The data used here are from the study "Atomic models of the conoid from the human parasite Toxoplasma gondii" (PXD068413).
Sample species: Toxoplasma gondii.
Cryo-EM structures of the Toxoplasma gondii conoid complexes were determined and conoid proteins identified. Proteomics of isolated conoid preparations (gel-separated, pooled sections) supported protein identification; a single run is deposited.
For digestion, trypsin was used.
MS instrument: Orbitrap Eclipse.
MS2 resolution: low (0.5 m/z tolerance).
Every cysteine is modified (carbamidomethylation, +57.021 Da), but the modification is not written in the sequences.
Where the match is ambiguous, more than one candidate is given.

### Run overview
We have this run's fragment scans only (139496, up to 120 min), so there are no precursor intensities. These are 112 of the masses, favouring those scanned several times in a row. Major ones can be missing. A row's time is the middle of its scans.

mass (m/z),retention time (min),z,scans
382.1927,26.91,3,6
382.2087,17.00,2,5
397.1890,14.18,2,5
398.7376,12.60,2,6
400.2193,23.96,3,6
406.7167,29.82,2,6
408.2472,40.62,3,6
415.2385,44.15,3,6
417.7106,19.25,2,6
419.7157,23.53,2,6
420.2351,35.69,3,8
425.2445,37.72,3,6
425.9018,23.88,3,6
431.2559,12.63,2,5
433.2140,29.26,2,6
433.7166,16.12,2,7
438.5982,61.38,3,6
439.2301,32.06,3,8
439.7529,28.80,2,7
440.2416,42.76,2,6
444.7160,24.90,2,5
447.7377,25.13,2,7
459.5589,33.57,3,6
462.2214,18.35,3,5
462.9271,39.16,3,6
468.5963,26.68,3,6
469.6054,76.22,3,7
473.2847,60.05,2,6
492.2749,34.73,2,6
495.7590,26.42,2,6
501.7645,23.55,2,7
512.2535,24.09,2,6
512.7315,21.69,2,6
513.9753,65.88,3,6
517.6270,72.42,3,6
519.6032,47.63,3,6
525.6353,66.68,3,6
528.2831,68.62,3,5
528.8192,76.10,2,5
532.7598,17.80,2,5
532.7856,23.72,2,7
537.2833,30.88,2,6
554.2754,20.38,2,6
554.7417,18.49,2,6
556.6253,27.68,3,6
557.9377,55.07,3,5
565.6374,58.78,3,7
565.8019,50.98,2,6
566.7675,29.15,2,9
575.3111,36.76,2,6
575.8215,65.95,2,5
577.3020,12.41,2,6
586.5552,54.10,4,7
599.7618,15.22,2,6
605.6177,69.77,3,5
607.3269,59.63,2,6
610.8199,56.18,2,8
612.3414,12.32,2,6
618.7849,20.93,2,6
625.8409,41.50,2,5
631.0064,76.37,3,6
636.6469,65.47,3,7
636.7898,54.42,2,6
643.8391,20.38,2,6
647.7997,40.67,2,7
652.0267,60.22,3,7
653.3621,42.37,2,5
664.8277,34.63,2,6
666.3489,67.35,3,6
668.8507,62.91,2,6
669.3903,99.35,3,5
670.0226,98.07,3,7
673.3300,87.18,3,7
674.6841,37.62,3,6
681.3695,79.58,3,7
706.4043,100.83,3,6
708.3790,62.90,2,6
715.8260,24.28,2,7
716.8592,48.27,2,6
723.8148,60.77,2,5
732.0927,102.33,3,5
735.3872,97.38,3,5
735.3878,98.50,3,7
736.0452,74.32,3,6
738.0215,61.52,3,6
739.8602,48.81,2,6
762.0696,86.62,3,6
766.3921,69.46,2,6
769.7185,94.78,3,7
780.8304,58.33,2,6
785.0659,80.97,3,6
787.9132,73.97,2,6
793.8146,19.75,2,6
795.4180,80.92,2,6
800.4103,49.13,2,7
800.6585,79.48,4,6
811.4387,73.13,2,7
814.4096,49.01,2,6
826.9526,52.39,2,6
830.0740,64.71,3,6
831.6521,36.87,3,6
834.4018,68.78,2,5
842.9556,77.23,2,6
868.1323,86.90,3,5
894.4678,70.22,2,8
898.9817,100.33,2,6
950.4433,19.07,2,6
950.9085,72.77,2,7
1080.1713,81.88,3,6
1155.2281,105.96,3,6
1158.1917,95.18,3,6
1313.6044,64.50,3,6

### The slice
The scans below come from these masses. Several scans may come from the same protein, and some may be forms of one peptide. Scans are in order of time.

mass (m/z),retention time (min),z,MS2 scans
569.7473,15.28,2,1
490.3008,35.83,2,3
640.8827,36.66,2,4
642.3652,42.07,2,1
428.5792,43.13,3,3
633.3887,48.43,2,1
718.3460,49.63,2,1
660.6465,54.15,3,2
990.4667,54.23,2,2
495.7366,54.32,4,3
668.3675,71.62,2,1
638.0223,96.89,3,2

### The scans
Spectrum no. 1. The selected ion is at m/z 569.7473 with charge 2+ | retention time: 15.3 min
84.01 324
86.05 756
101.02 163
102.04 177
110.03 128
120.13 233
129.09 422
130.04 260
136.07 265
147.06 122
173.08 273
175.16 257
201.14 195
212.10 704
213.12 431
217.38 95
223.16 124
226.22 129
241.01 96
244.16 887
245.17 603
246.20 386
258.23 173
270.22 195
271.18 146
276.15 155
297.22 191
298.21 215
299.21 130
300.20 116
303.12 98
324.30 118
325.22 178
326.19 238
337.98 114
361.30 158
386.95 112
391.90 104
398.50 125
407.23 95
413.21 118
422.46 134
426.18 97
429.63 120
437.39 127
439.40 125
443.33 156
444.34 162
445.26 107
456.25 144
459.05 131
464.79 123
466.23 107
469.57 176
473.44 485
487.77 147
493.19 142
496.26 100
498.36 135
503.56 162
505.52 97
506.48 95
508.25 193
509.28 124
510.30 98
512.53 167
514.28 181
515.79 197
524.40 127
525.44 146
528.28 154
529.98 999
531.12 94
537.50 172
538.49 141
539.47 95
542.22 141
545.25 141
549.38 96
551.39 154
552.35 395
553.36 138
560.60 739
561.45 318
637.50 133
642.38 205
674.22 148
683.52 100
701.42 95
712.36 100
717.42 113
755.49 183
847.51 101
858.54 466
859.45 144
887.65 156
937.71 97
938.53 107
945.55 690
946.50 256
Peptide call: unassigned

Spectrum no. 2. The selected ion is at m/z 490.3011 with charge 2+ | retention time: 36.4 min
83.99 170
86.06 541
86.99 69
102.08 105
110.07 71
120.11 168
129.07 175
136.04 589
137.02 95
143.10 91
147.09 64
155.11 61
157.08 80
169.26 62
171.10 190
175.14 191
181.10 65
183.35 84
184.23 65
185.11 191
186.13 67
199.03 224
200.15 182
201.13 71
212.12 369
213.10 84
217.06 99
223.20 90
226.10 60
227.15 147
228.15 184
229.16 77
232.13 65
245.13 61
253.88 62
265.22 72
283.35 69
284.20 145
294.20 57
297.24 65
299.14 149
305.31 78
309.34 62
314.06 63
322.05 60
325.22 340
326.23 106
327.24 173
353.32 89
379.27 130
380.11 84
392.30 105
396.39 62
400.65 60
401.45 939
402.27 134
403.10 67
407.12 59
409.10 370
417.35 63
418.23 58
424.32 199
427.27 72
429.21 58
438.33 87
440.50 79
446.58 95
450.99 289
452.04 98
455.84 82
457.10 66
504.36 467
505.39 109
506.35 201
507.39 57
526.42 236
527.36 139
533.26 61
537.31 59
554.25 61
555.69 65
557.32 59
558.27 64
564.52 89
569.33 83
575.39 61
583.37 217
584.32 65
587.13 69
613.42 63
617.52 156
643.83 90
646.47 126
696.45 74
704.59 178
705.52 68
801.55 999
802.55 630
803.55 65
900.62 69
Peptide call: AVLLGELHK
How sure: 0.50
Protein: Uncharacterized protein (TGME49_232475, S8EZR2), if the peptide is right
Labelled peaks: 86.06 [L/I immonium]; 526.42 [y4+]; 583.37 [y5+ or b6+]; 171.10 [b2+]; 129.07 [y1-H2O+]; 284.20 [y2+ or b3+]; 379.27 [b4-H2O+ or y3-H2O+]; 143.10 [a2+]; 110.07 [H immonium]; 147.09 [y1+]

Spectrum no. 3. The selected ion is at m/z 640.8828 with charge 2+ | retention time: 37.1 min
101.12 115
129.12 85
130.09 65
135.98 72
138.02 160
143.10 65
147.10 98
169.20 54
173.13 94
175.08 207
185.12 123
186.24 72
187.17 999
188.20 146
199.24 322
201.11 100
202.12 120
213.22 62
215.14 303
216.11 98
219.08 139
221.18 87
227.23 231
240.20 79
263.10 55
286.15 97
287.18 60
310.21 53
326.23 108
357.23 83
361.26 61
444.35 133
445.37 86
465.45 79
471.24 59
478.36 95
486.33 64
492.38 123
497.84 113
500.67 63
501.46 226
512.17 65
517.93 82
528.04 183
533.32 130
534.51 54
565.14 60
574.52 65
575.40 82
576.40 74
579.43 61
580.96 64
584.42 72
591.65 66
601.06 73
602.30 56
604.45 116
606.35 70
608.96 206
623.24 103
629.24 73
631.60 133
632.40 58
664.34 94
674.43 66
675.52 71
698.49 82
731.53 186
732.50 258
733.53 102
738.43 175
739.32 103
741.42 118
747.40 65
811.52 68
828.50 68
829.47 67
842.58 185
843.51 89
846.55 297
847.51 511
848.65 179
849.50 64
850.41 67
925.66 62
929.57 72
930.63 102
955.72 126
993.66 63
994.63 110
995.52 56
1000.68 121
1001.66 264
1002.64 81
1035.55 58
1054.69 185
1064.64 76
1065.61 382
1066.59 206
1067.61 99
Peptide call: LIVLTHQDTIK
How sure: 0.90
Protein: Uncharacterized protein (TGRH88_011720, A0A7J6KBA1)
Labelled peaks: 199.24 [a2+]; 227.23 [b2+]; 1054.69 [y9+]; 842.58 [y7+]; 528.04 [y9++]; 955.72 [y8+]; 741.42 [y6+]; 604.45 [y5+]; 326.23 [b3+]; 147.10 [y1+]; 478.36 [y8++]; 843.51 [y7+ 13C]; 129.12 [y1-H2O+]; 584.42 [y10++]; 993.66 [a9+]; 361.26 [y3+]

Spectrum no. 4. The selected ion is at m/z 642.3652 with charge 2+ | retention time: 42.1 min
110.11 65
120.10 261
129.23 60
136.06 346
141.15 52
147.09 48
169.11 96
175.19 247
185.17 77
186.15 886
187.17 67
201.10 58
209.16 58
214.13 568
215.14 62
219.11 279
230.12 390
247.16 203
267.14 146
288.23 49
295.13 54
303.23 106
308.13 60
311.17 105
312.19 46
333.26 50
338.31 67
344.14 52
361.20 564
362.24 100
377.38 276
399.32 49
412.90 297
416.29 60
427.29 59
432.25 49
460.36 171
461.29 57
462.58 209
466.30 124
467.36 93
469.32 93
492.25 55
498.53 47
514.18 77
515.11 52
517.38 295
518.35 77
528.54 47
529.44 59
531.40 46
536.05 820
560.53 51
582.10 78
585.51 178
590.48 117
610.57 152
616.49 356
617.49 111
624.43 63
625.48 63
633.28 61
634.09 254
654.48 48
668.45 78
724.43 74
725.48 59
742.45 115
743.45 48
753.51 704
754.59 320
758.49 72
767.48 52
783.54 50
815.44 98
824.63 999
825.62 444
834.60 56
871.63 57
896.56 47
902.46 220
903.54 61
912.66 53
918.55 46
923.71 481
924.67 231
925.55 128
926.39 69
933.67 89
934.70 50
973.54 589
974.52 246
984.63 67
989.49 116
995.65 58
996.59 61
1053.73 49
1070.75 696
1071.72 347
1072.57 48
Peptide call: NVFVAHVTQLR
How sure: 0.99
Protein: Uncharacterized protein (TGRH88_011720, A0A7J6KBA1)
Labelled peaks: 824.63 [y7+]; 186.15 [a2+]; 536.05 [y9++]; 753.51 [y6+]; 1070.75 [y9+]; 214.13 [b2+]; 361.20 [b3+]; 923.71 [y8+]; 825.62 [y7+ 13C]; 616.49 [y5+]; 1071.72 [y9+ 13C]; 754.59 [y6+ 13C]; 412.90 [y7++]; 517.38 [y4+]; 377.38 [y6++]; 120.10 [F immonium]; 175.19 [y1+]; 924.67 [y8+ 13C]; 462.58 [y8++]; 585.51 [y10++]; 460.36 [b4+]; 617.49 [y5+ 13C]; 362.24 [b3+ 13C]; 668.45 [b6+]; 518.35 [y4+ 13C]; 110.11 [H immonium]; 996.59 [b9+]; 416.29 [y3+]; 461.29 [b4+ 13C]; 344.14 [b3-NH3+]; 767.48 [b7+]; 333.26 [a3+]; 288.23 [y2+]; 1053.73 [y9-NH3+]; 432.25 [a4+]; 399.32 [y3-NH3+]; 531.40 [b5+]

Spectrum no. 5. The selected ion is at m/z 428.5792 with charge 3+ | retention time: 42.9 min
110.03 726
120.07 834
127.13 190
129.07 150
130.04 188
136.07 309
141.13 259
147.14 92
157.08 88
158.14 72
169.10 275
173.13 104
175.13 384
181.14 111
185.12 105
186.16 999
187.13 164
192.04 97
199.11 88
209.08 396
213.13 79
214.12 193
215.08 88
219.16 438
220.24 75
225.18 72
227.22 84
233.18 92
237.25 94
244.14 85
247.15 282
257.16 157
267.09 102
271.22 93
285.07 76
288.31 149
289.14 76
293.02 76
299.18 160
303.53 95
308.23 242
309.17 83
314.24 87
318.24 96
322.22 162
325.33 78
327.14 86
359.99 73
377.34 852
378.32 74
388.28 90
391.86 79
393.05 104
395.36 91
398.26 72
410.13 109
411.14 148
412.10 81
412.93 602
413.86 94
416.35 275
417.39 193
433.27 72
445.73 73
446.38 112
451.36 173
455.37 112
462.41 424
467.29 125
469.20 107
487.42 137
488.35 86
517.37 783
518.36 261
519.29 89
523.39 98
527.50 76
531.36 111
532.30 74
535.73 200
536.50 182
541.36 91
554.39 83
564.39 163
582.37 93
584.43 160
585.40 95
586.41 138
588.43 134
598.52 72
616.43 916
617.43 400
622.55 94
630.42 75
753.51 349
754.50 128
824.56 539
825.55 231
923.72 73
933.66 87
The same neutral mass as scan 4, in a different charge state. The peaks in common include that scan's y4+, y5+, y6+, y6++, y7+, y7++, y8+ and y8++.
Peptide call: NVFVAHVTQLR
How sure: 0.99
Protein: Uncharacterized protein (TGRH88_011720, A0A7J6KBA1)
Labelled peaks: 186.16 [a2+]; 616.43 [y5+]; 377.34 [y6++]; 120.07 [F immonium]; 517.37 [y4+]; 110.03 [H immonium]; 412.93 [y7++]; 824.56 [y7+]; 462.41 [y8++]; 617.43 [y5+ 13C]; 175.13 [y1+]; 753.51 [y6+]; 416.35 [y3+]; 518.36 [y4+ 13C]; 825.55 [y7+ 13C]; 214.12 [b2+]; 288.31 [y2+]; 754.50 [y6+ 13C]; 531.36 [b5+]; 271.22 [y2-NH3+]; 923.72 [y8+]; 598.52 [y5-H2O+]; 398.26 [y3-H2O+]

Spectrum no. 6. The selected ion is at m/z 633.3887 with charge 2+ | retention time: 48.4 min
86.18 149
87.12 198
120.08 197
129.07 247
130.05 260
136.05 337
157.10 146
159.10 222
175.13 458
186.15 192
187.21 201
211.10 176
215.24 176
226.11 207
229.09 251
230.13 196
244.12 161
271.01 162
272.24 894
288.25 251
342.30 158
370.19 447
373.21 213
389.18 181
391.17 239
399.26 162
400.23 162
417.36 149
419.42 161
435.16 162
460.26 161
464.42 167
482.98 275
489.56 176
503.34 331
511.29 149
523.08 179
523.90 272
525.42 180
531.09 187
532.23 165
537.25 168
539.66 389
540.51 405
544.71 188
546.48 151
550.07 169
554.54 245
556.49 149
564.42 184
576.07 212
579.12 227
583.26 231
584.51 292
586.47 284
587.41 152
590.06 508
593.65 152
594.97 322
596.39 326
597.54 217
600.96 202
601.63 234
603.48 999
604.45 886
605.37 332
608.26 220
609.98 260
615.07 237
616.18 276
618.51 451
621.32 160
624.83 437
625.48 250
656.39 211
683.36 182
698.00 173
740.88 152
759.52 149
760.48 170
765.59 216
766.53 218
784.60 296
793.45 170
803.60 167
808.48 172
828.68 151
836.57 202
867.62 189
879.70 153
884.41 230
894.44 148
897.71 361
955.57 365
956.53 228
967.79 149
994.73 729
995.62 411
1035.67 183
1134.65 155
Peptide call: NVGVILLREPR
How sure: 0.98
Protein: Uncharacterized protein (TGRH88_011720, A0A7J6KBA1)
Labelled peaks: 272.24 [y2+]; 994.73 [b9+]; 175.13 [y1+]; 370.19 [b4+]; 624.83 [p-H2O++]; 995.62 [y8+]; 596.39 [b6+]; 87.12 [a1+]; 186.15 [a2+]; 1035.67 [y9-NH3+]; 271.01 [b3+]; 342.30 [a4+]; 86.18 [L/I immonium]; 157.10 [y1-H2O+]

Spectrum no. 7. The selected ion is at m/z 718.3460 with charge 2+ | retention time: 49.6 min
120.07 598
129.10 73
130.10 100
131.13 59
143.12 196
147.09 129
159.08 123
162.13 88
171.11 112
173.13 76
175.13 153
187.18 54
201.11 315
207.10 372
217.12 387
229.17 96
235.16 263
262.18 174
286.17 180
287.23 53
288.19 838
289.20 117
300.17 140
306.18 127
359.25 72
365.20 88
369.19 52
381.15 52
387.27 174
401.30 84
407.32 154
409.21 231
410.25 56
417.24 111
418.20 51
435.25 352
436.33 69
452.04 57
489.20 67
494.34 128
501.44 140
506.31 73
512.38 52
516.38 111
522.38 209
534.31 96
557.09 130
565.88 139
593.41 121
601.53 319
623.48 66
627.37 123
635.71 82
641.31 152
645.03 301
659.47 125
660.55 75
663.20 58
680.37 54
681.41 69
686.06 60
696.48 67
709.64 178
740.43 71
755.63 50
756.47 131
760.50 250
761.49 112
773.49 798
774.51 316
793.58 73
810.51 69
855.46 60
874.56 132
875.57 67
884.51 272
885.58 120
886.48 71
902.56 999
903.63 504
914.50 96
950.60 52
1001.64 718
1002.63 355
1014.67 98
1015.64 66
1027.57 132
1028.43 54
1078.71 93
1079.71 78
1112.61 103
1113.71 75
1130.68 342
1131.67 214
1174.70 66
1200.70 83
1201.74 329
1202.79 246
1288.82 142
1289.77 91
Peptide call: FSAEVEGGHLFDK
How sure: 0.99
Protein: Uncharacterized protein (TGRH88_011720, A0A7J6KBA1)
Labelled peaks: 902.56 [y8+]; 288.19 [b3-H2O+]; 773.49 [y7+]; 1001.64 [y9+]; 903.63 [y8+ 13C]; 217.12 [b2-H2O+]; 207.10 [a2+]; 1002.63 [y9+ 13C]; 435.25 [b4+]; 1130.68 [y10+]; 1201.74 [y11+]; 601.53 [y11++]; 774.51 [y7+ 13C]; 645.03 [y12++]; 884.51 [y8-H2O+]; 235.16 [b2+]; 1202.79 [y11+ 13C]; 409.21 [y3+]; 1131.67 [y10+ 13C]; 522.38 [y4+]; 709.64 [p-H2O++]; 387.27 [y7++]; 262.18 [y2+]; 407.32 [a4+]; 1288.82 [y12+]; 501.44 [y9++]; 565.88 [y10++]; 1027.57 [b10+]; 756.47 [y7-NH3+]; 147.09 [y1+]; 306.18 [b3+]; 659.47 [y5+]; 885.58 [y8-H2O+ 13C]; 516.38 [b5-H2O+]; 417.24 [b4-H2O+]; 1112.61 [y10-H2O+]; 914.50 [b9+]; 534.31 [b5+]; 1289.77 [y12+ 13C]; 1113.71 [y10-H2O+ 13C]; 129.10 [y1-H2O+]; 506.31 [a5+]; 436.33 [b4+ 13C]; 1174.70 [b11+]; 452.04 [y8++]; 410.25 [y3+ 13C]; 1028.43 [b10+ 13C]

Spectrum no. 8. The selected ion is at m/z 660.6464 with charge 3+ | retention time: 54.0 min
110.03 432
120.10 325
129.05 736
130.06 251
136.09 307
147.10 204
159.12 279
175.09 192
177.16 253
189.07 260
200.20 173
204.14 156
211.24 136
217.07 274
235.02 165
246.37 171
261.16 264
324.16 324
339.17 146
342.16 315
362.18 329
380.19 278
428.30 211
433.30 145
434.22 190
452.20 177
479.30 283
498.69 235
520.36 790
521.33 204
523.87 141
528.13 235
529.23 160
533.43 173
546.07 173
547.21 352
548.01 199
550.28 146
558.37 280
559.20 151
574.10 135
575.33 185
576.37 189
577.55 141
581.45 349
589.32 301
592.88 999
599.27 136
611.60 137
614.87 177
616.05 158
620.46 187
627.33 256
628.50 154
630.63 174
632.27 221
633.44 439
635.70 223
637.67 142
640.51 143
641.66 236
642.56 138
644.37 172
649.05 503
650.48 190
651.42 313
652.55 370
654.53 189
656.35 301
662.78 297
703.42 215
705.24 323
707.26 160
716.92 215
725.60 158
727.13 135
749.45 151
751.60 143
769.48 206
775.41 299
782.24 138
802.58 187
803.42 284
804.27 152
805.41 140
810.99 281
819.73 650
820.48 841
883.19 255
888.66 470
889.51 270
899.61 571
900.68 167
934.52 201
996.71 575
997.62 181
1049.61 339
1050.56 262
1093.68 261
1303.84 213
Peptide call: GFHGEQFKDDWLSATGGK
How sure: 0.99
Protein: Uncharacterized protein (TGRH88_011720, A0A7J6KBA1)
Labelled peaks: 592.88 [y16+++]; 520.36 [y6+]; 819.73 [y15++ or y8+]; 888.66 [y16++]; 633.44 [y7+]; 110.03 [H immonium]; 547.21 [y15+++]; 581.45 [b10++]; 1049.61 [y10+]; 362.18 [y4+]; 120.10 [F immonium]; 342.16 [b3+]; 589.32 [y11++]; 656.35 [b6+]; 775.41 [a7+]; 803.42 [b7+]; 159.12 [W immonium]; 261.16 [y3+]; 1050.56 [y10+ 13C]; 177.16 [a2+]; 147.10 [y1+]; 521.33 [y6+ 13C]; 934.52 [y9+]; 200.20 [b4++]; 204.14 [y2+]; 804.27 [b7+ 13C]; 433.30 [y5+]; 523.87 [b9++]; 727.13 [y13++]

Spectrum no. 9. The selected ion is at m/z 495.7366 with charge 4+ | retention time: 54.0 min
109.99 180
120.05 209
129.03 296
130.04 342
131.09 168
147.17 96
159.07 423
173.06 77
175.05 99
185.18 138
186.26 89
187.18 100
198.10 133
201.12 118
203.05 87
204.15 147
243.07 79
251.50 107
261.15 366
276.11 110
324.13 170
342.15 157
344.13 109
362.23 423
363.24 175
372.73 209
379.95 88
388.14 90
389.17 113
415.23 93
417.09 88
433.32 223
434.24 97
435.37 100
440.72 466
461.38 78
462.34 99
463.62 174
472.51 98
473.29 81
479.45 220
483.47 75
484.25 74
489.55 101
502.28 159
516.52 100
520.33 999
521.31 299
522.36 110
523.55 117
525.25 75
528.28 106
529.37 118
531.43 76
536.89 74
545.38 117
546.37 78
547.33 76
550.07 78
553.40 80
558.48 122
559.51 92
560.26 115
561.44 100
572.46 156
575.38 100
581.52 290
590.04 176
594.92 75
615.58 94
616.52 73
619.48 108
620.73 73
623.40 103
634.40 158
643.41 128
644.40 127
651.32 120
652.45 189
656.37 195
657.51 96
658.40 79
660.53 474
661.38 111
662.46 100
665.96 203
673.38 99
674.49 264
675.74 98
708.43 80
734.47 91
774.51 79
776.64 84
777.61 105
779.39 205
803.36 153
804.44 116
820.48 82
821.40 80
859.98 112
Same neutral mass as scan 8, in a different charge state and at about the same time. The peaks in common include scan 8's b7+, b10++, y1+, y2+, y3+, y4+, y5+ and y6+.
Peptide call: GFHGEQFKDDWLSATGGK
How sure: 0.99
Protein: Uncharacterized protein (TGRH88_011720, A0A7J6KBA1)
Labelled peaks: 520.33 [y6+]; 159.07 [W immonium]; 362.23 [y4+]; 261.15 [y3+]; 521.31 [y6+ 13C]; 581.52 [b10++]; 674.49 [b11++]; 433.32 [y5+]; 120.05 [F immonium]; 656.37 [b6+]; 502.28 [y6-H2O+]; 342.15 [b3+]; 803.36 [b7+]; 204.15 [y2+]; 528.28 [b5+]; 187.18 [b2-H2O+ or y2-NH3+]; 657.51 [b6+ 13C]; 147.17 [y1+]; 415.23 [y5-H2O+]; 774.51 [b13++]; 525.25 [y10++]

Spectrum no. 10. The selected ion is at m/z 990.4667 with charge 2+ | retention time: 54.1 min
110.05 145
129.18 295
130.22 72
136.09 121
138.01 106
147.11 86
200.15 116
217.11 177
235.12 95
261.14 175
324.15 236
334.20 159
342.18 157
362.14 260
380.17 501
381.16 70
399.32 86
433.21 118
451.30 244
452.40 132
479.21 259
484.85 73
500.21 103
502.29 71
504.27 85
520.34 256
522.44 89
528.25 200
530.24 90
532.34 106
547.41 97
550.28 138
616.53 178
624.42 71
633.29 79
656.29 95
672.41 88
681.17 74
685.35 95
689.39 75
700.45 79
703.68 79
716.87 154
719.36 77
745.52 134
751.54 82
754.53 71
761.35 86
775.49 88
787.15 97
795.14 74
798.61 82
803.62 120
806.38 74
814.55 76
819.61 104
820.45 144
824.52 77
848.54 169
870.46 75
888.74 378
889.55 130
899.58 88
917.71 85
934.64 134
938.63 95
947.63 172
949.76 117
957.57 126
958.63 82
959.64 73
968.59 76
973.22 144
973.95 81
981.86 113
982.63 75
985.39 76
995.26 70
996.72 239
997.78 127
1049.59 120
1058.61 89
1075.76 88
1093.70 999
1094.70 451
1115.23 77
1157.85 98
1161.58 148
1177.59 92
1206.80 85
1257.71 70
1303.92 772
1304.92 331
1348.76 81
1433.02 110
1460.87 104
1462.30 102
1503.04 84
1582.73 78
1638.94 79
Same neutral mass as scan 8, in a different charge state and at about the same time. The peaks in common include scan 8's y3+, y4+, y5+, y6+, y7+, y9+, y10+ and y16++.
Peptide call: GFHGEQFKDDWLSATGGK
How sure: 0.99
Protein: Uncharacterized protein (TGRH88_011720, A0A7J6KBA1)
Labelled peaks: 888.74 [y16++]; 129.18 [y1-H2O+]; 362.14 [y4+]; 520.34 [y6+]; 324.15 [b3-H2O+]; 528.25 [b5+]; 261.14 [y3+]; 342.18 [b3+]; 1161.58 [b10+]; 110.05 [H immonium]; 934.64 [y9+]; 1049.59 [y10+]; 433.21 [y5+]; 500.21 [a5+]; 656.29 [b6+]; 1177.59 [y11+]; 399.32 [b4+]; 147.11 [y1+]; 633.29 [y7+]; 1638.94 [y15+]; 502.29 [y6-H2O+]

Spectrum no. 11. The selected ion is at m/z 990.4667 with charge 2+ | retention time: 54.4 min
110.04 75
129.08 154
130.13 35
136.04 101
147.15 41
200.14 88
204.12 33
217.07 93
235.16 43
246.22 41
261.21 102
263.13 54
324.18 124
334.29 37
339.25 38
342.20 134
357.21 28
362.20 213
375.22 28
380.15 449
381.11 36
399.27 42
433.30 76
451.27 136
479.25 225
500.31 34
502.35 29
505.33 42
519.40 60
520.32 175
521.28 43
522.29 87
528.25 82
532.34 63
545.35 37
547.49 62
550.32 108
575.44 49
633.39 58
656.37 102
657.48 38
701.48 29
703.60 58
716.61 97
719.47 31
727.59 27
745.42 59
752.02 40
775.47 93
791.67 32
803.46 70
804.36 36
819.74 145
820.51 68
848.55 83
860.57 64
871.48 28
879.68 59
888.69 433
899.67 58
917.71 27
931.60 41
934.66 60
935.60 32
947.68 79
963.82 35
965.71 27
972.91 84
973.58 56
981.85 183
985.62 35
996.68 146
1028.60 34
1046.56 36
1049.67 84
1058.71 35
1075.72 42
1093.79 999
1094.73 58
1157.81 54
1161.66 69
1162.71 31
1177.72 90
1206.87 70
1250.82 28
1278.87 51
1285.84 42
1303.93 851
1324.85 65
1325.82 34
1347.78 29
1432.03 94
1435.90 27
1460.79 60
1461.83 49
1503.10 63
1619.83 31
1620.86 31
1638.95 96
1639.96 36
Same precursor as scan 10 and at about the same time. Recurring here: that scan's y5+, y6+, y7+, y9+, y10+, y11+, y15+ and y16++.
Peptide call: GFHGEQFKDDWLSATGGK
How sure: 0.99
Protein: Uncharacterized protein (TGRH88_011720, A0A7J6KBA1)
Labelled peaks: 888.69 [y16++]; 362.20 [y4+]; 981.85 [p-H2O++]; 520.32 [y6+]; 129.08 [y1-H2O+]; 342.20 [b3+]; 324.18 [b3-H2O+]; 261.21 [y3+]; 656.37 [b6+]; 1638.95 [y15+]; 775.47 [a7+]; 1177.72 [y11+]; 1049.67 [y10+]; 528.25 [b5+]; 433.30 [y5+]; 803.46 [b7+]; 1161.66 [b10+]; 1324.85 [y12+]; 1460.79 [b12+]; 934.66 [y9+]; 633.39 [y7+]; 1461.83 [b12+ 13C]; 521.28 [y6+ 13C]; 399.27 [b4+]; 931.60 [b8+]; 147.15 [y1+]; 657.48 [b6+ 13C]; 804.36 [b7+ 13C]; 1046.56 [b9+]; 1639.96 [y15+ 13C]; 1028.60 [b9-H2O+]; 1325.82 [y12+ 13C]; 500.31 [a5+]; 204.12 [y2+]; 935.60 [y9+ 13C]; 1162.71 [b10+ 13C]; 1347.78 [b11+]; 502.35 [y6-H2O+]

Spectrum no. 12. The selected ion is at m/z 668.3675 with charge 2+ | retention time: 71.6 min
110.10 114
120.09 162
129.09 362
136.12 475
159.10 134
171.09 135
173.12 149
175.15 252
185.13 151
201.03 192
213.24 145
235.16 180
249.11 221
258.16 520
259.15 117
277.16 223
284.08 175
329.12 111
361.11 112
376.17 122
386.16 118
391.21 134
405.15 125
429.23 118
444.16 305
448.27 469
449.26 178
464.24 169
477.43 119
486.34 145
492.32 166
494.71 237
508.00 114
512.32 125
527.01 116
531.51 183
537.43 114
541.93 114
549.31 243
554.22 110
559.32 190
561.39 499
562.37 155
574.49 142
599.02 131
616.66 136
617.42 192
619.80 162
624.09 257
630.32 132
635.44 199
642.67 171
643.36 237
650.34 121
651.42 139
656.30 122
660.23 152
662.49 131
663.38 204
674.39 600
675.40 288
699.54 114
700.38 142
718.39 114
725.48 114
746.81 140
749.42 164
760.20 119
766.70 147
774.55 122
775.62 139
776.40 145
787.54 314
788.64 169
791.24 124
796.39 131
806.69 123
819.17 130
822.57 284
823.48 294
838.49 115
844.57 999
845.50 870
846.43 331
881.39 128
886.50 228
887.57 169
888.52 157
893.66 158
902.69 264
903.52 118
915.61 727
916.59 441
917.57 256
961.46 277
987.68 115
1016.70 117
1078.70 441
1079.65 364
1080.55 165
Peptide call: SGIYAGILLGSER
How sure: 0.99
Protein: Uncharacterized protein (TGRH88_011720, A0A7J6KBA1)
Labelled peaks: 844.57 [y8+]; 915.61 [y9+]; 674.39 [y6+]; 258.16 [b3+]; 561.39 [y5+]; 136.12 [Y immonium]; 448.27 [y4+]; 1078.70 [y10+]; 916.59 [y9+ 13C]; 1079.65 [y10+ 13C]; 787.54 [y7+]; 675.40 [y6+ 13C]; 175.15 [y1+]; 549.31 [b6+]; 449.26 [y4+ 13C]; 788.64 [y7+ 13C]; 492.32 [b5+]; 562.37 [y5+ 13C]; 391.21 [y3+]; 662.49 [b7+]

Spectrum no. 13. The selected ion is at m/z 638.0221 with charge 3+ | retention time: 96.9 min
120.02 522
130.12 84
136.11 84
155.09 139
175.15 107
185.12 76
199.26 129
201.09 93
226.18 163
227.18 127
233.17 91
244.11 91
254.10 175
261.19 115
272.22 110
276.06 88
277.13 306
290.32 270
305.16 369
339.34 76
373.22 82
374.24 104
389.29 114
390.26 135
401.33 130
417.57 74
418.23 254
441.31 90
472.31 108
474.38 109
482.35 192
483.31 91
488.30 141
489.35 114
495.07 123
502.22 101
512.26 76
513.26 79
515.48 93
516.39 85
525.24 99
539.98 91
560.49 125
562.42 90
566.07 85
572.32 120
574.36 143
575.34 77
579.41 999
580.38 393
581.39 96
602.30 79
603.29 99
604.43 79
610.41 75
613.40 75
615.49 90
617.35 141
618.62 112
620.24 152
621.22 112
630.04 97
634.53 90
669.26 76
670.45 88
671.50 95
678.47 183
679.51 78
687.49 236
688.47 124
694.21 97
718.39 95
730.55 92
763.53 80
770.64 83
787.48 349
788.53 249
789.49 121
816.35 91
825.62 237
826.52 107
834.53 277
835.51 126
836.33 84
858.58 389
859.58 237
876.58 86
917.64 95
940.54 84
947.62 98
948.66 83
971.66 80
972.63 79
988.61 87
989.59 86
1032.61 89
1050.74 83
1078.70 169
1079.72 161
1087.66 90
Peptide call: M(ox)QLVQAFPGVFVPPIPR
How sure: 0.99
Protein: PX domain-containing protein (TGME49_309870, A0A125YM54)
Labelled peaks: 579.41 [y5+]; 580.38 [y5+ 13C]; 834.53 [b7+]; 825.62 [y7+]; 687.49 [b6+]; 482.35 [y4+]; 678.47 [y6+]; 1078.70 [y10+]; 488.30 [b4+]; 835.51 [b7+ 13C]; 688.47 [b6+ 13C]; 495.07 [b9++]; 389.29 [b3+]; 272.22 [y2+]; 175.15 [y1+]; 826.52 [y7+ 13C]; 539.98 [y10++]; 562.42 [y5-NH3+]; 1087.66 [b10+]; 276.06 [b2+]; 988.61 [b9+]; 679.51 [y6+ 13C]; 613.40 [y11++]

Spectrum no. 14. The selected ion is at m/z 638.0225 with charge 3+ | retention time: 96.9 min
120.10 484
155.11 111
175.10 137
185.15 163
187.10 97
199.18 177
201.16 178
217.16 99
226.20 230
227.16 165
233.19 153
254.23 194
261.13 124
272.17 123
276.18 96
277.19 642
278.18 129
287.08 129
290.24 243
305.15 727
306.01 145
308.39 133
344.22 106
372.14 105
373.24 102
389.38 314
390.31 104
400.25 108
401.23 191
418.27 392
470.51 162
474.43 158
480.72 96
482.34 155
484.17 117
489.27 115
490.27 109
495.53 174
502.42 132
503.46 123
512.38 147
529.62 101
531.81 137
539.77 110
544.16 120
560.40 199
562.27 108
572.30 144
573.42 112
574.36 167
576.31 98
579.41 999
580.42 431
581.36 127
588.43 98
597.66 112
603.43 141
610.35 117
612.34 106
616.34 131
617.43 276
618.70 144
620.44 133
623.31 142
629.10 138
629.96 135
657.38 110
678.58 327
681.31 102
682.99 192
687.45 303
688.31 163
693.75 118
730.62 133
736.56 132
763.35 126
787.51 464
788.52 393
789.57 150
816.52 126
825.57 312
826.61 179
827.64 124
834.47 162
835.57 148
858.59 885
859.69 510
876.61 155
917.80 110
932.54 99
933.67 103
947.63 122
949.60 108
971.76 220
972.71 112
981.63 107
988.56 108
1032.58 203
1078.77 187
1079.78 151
The same precursor as scan 13 and at about the same time. Shared peaks include scan 13's b6+, b7+, b9+, y4+, y5+, y6+, y7+ and y10+.
Peptide call: M(ox)QLVQAFPGVFVPPIPR
How sure: 0.99
Protein: PX domain-containing protein (TGME49_309870, A0A125YM54)
Labelled peaks: 579.41 [y5+]; 580.42 [y5+ 13C]; 678.58 [y6+]; 389.38 [b3+]; 825.57 [y7+]; 687.45 [b6+]; 254.23 [y2-H2O+]; 1078.77 [y10+]; 826.61 [y7+ 13C]; 688.31 [b6+ 13C]; 834.47 [b7+]; 482.34 [y4+]; 1079.78 [y10+ 13C]; 616.34 [b5+]; 816.52 [b7-H2O+]; 988.56 [b9+]; 981.63 [y9+]; 390.31 [b3+ 13C]; 588.43 [a5+]; 276.18 [b2+]

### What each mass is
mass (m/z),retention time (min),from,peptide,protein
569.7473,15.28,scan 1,unknown,-
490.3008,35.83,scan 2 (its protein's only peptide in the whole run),AVLLGELHK (uncertain),"Uncharacterized protein (S8EZR2), if the peptide is right (rests on one peptide)"
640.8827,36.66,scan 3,LIVLTHQDTIK,Uncharacterized protein (A0A7J6KBA1)
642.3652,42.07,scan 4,NVFVAHVTQLR,Uncharacterized protein (A0A7J6KBA1)
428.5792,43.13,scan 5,NVFVAHVTQLR,Uncharacterized protein (A0A7J6KBA1)
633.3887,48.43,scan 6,NVGVILLREPR,Uncharacterized protein (A0A7J6KBA1)
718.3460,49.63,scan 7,FSAEVEGGHLFDK,Uncharacterized protein (A0A7J6KBA1)
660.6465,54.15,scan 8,GFHGEQFKDDWLSATGGK,Uncharacterized protein (A0A7J6KBA1)
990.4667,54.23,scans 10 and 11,GFHGEQFKDDWLSATGGK,Uncharacterized protein (A0A7J6KBA1)
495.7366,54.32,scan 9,GFHGEQFKDDWLSATGGK,Uncharacterized protein (A0A7J6KBA1)
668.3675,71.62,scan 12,SGIYAGILLGSER,Uncharacterized protein (A0A7J6KBA1)
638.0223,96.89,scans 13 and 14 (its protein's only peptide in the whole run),M(ox)QLVQAFPGVFVPPIPR,PX domain-containing protein (A0A125YM54) (rests on one peptide)

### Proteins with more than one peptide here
- Scans 3, 4, 5, 6, 7, 8, 9, 10, 11 and 12: 6 peptides of Uncharacterized protein (TGRH88_011720, A0A7J6KBA1). These scans cover residues 573-583, 586-598, 611-621 and 685-726 of its 728 residues.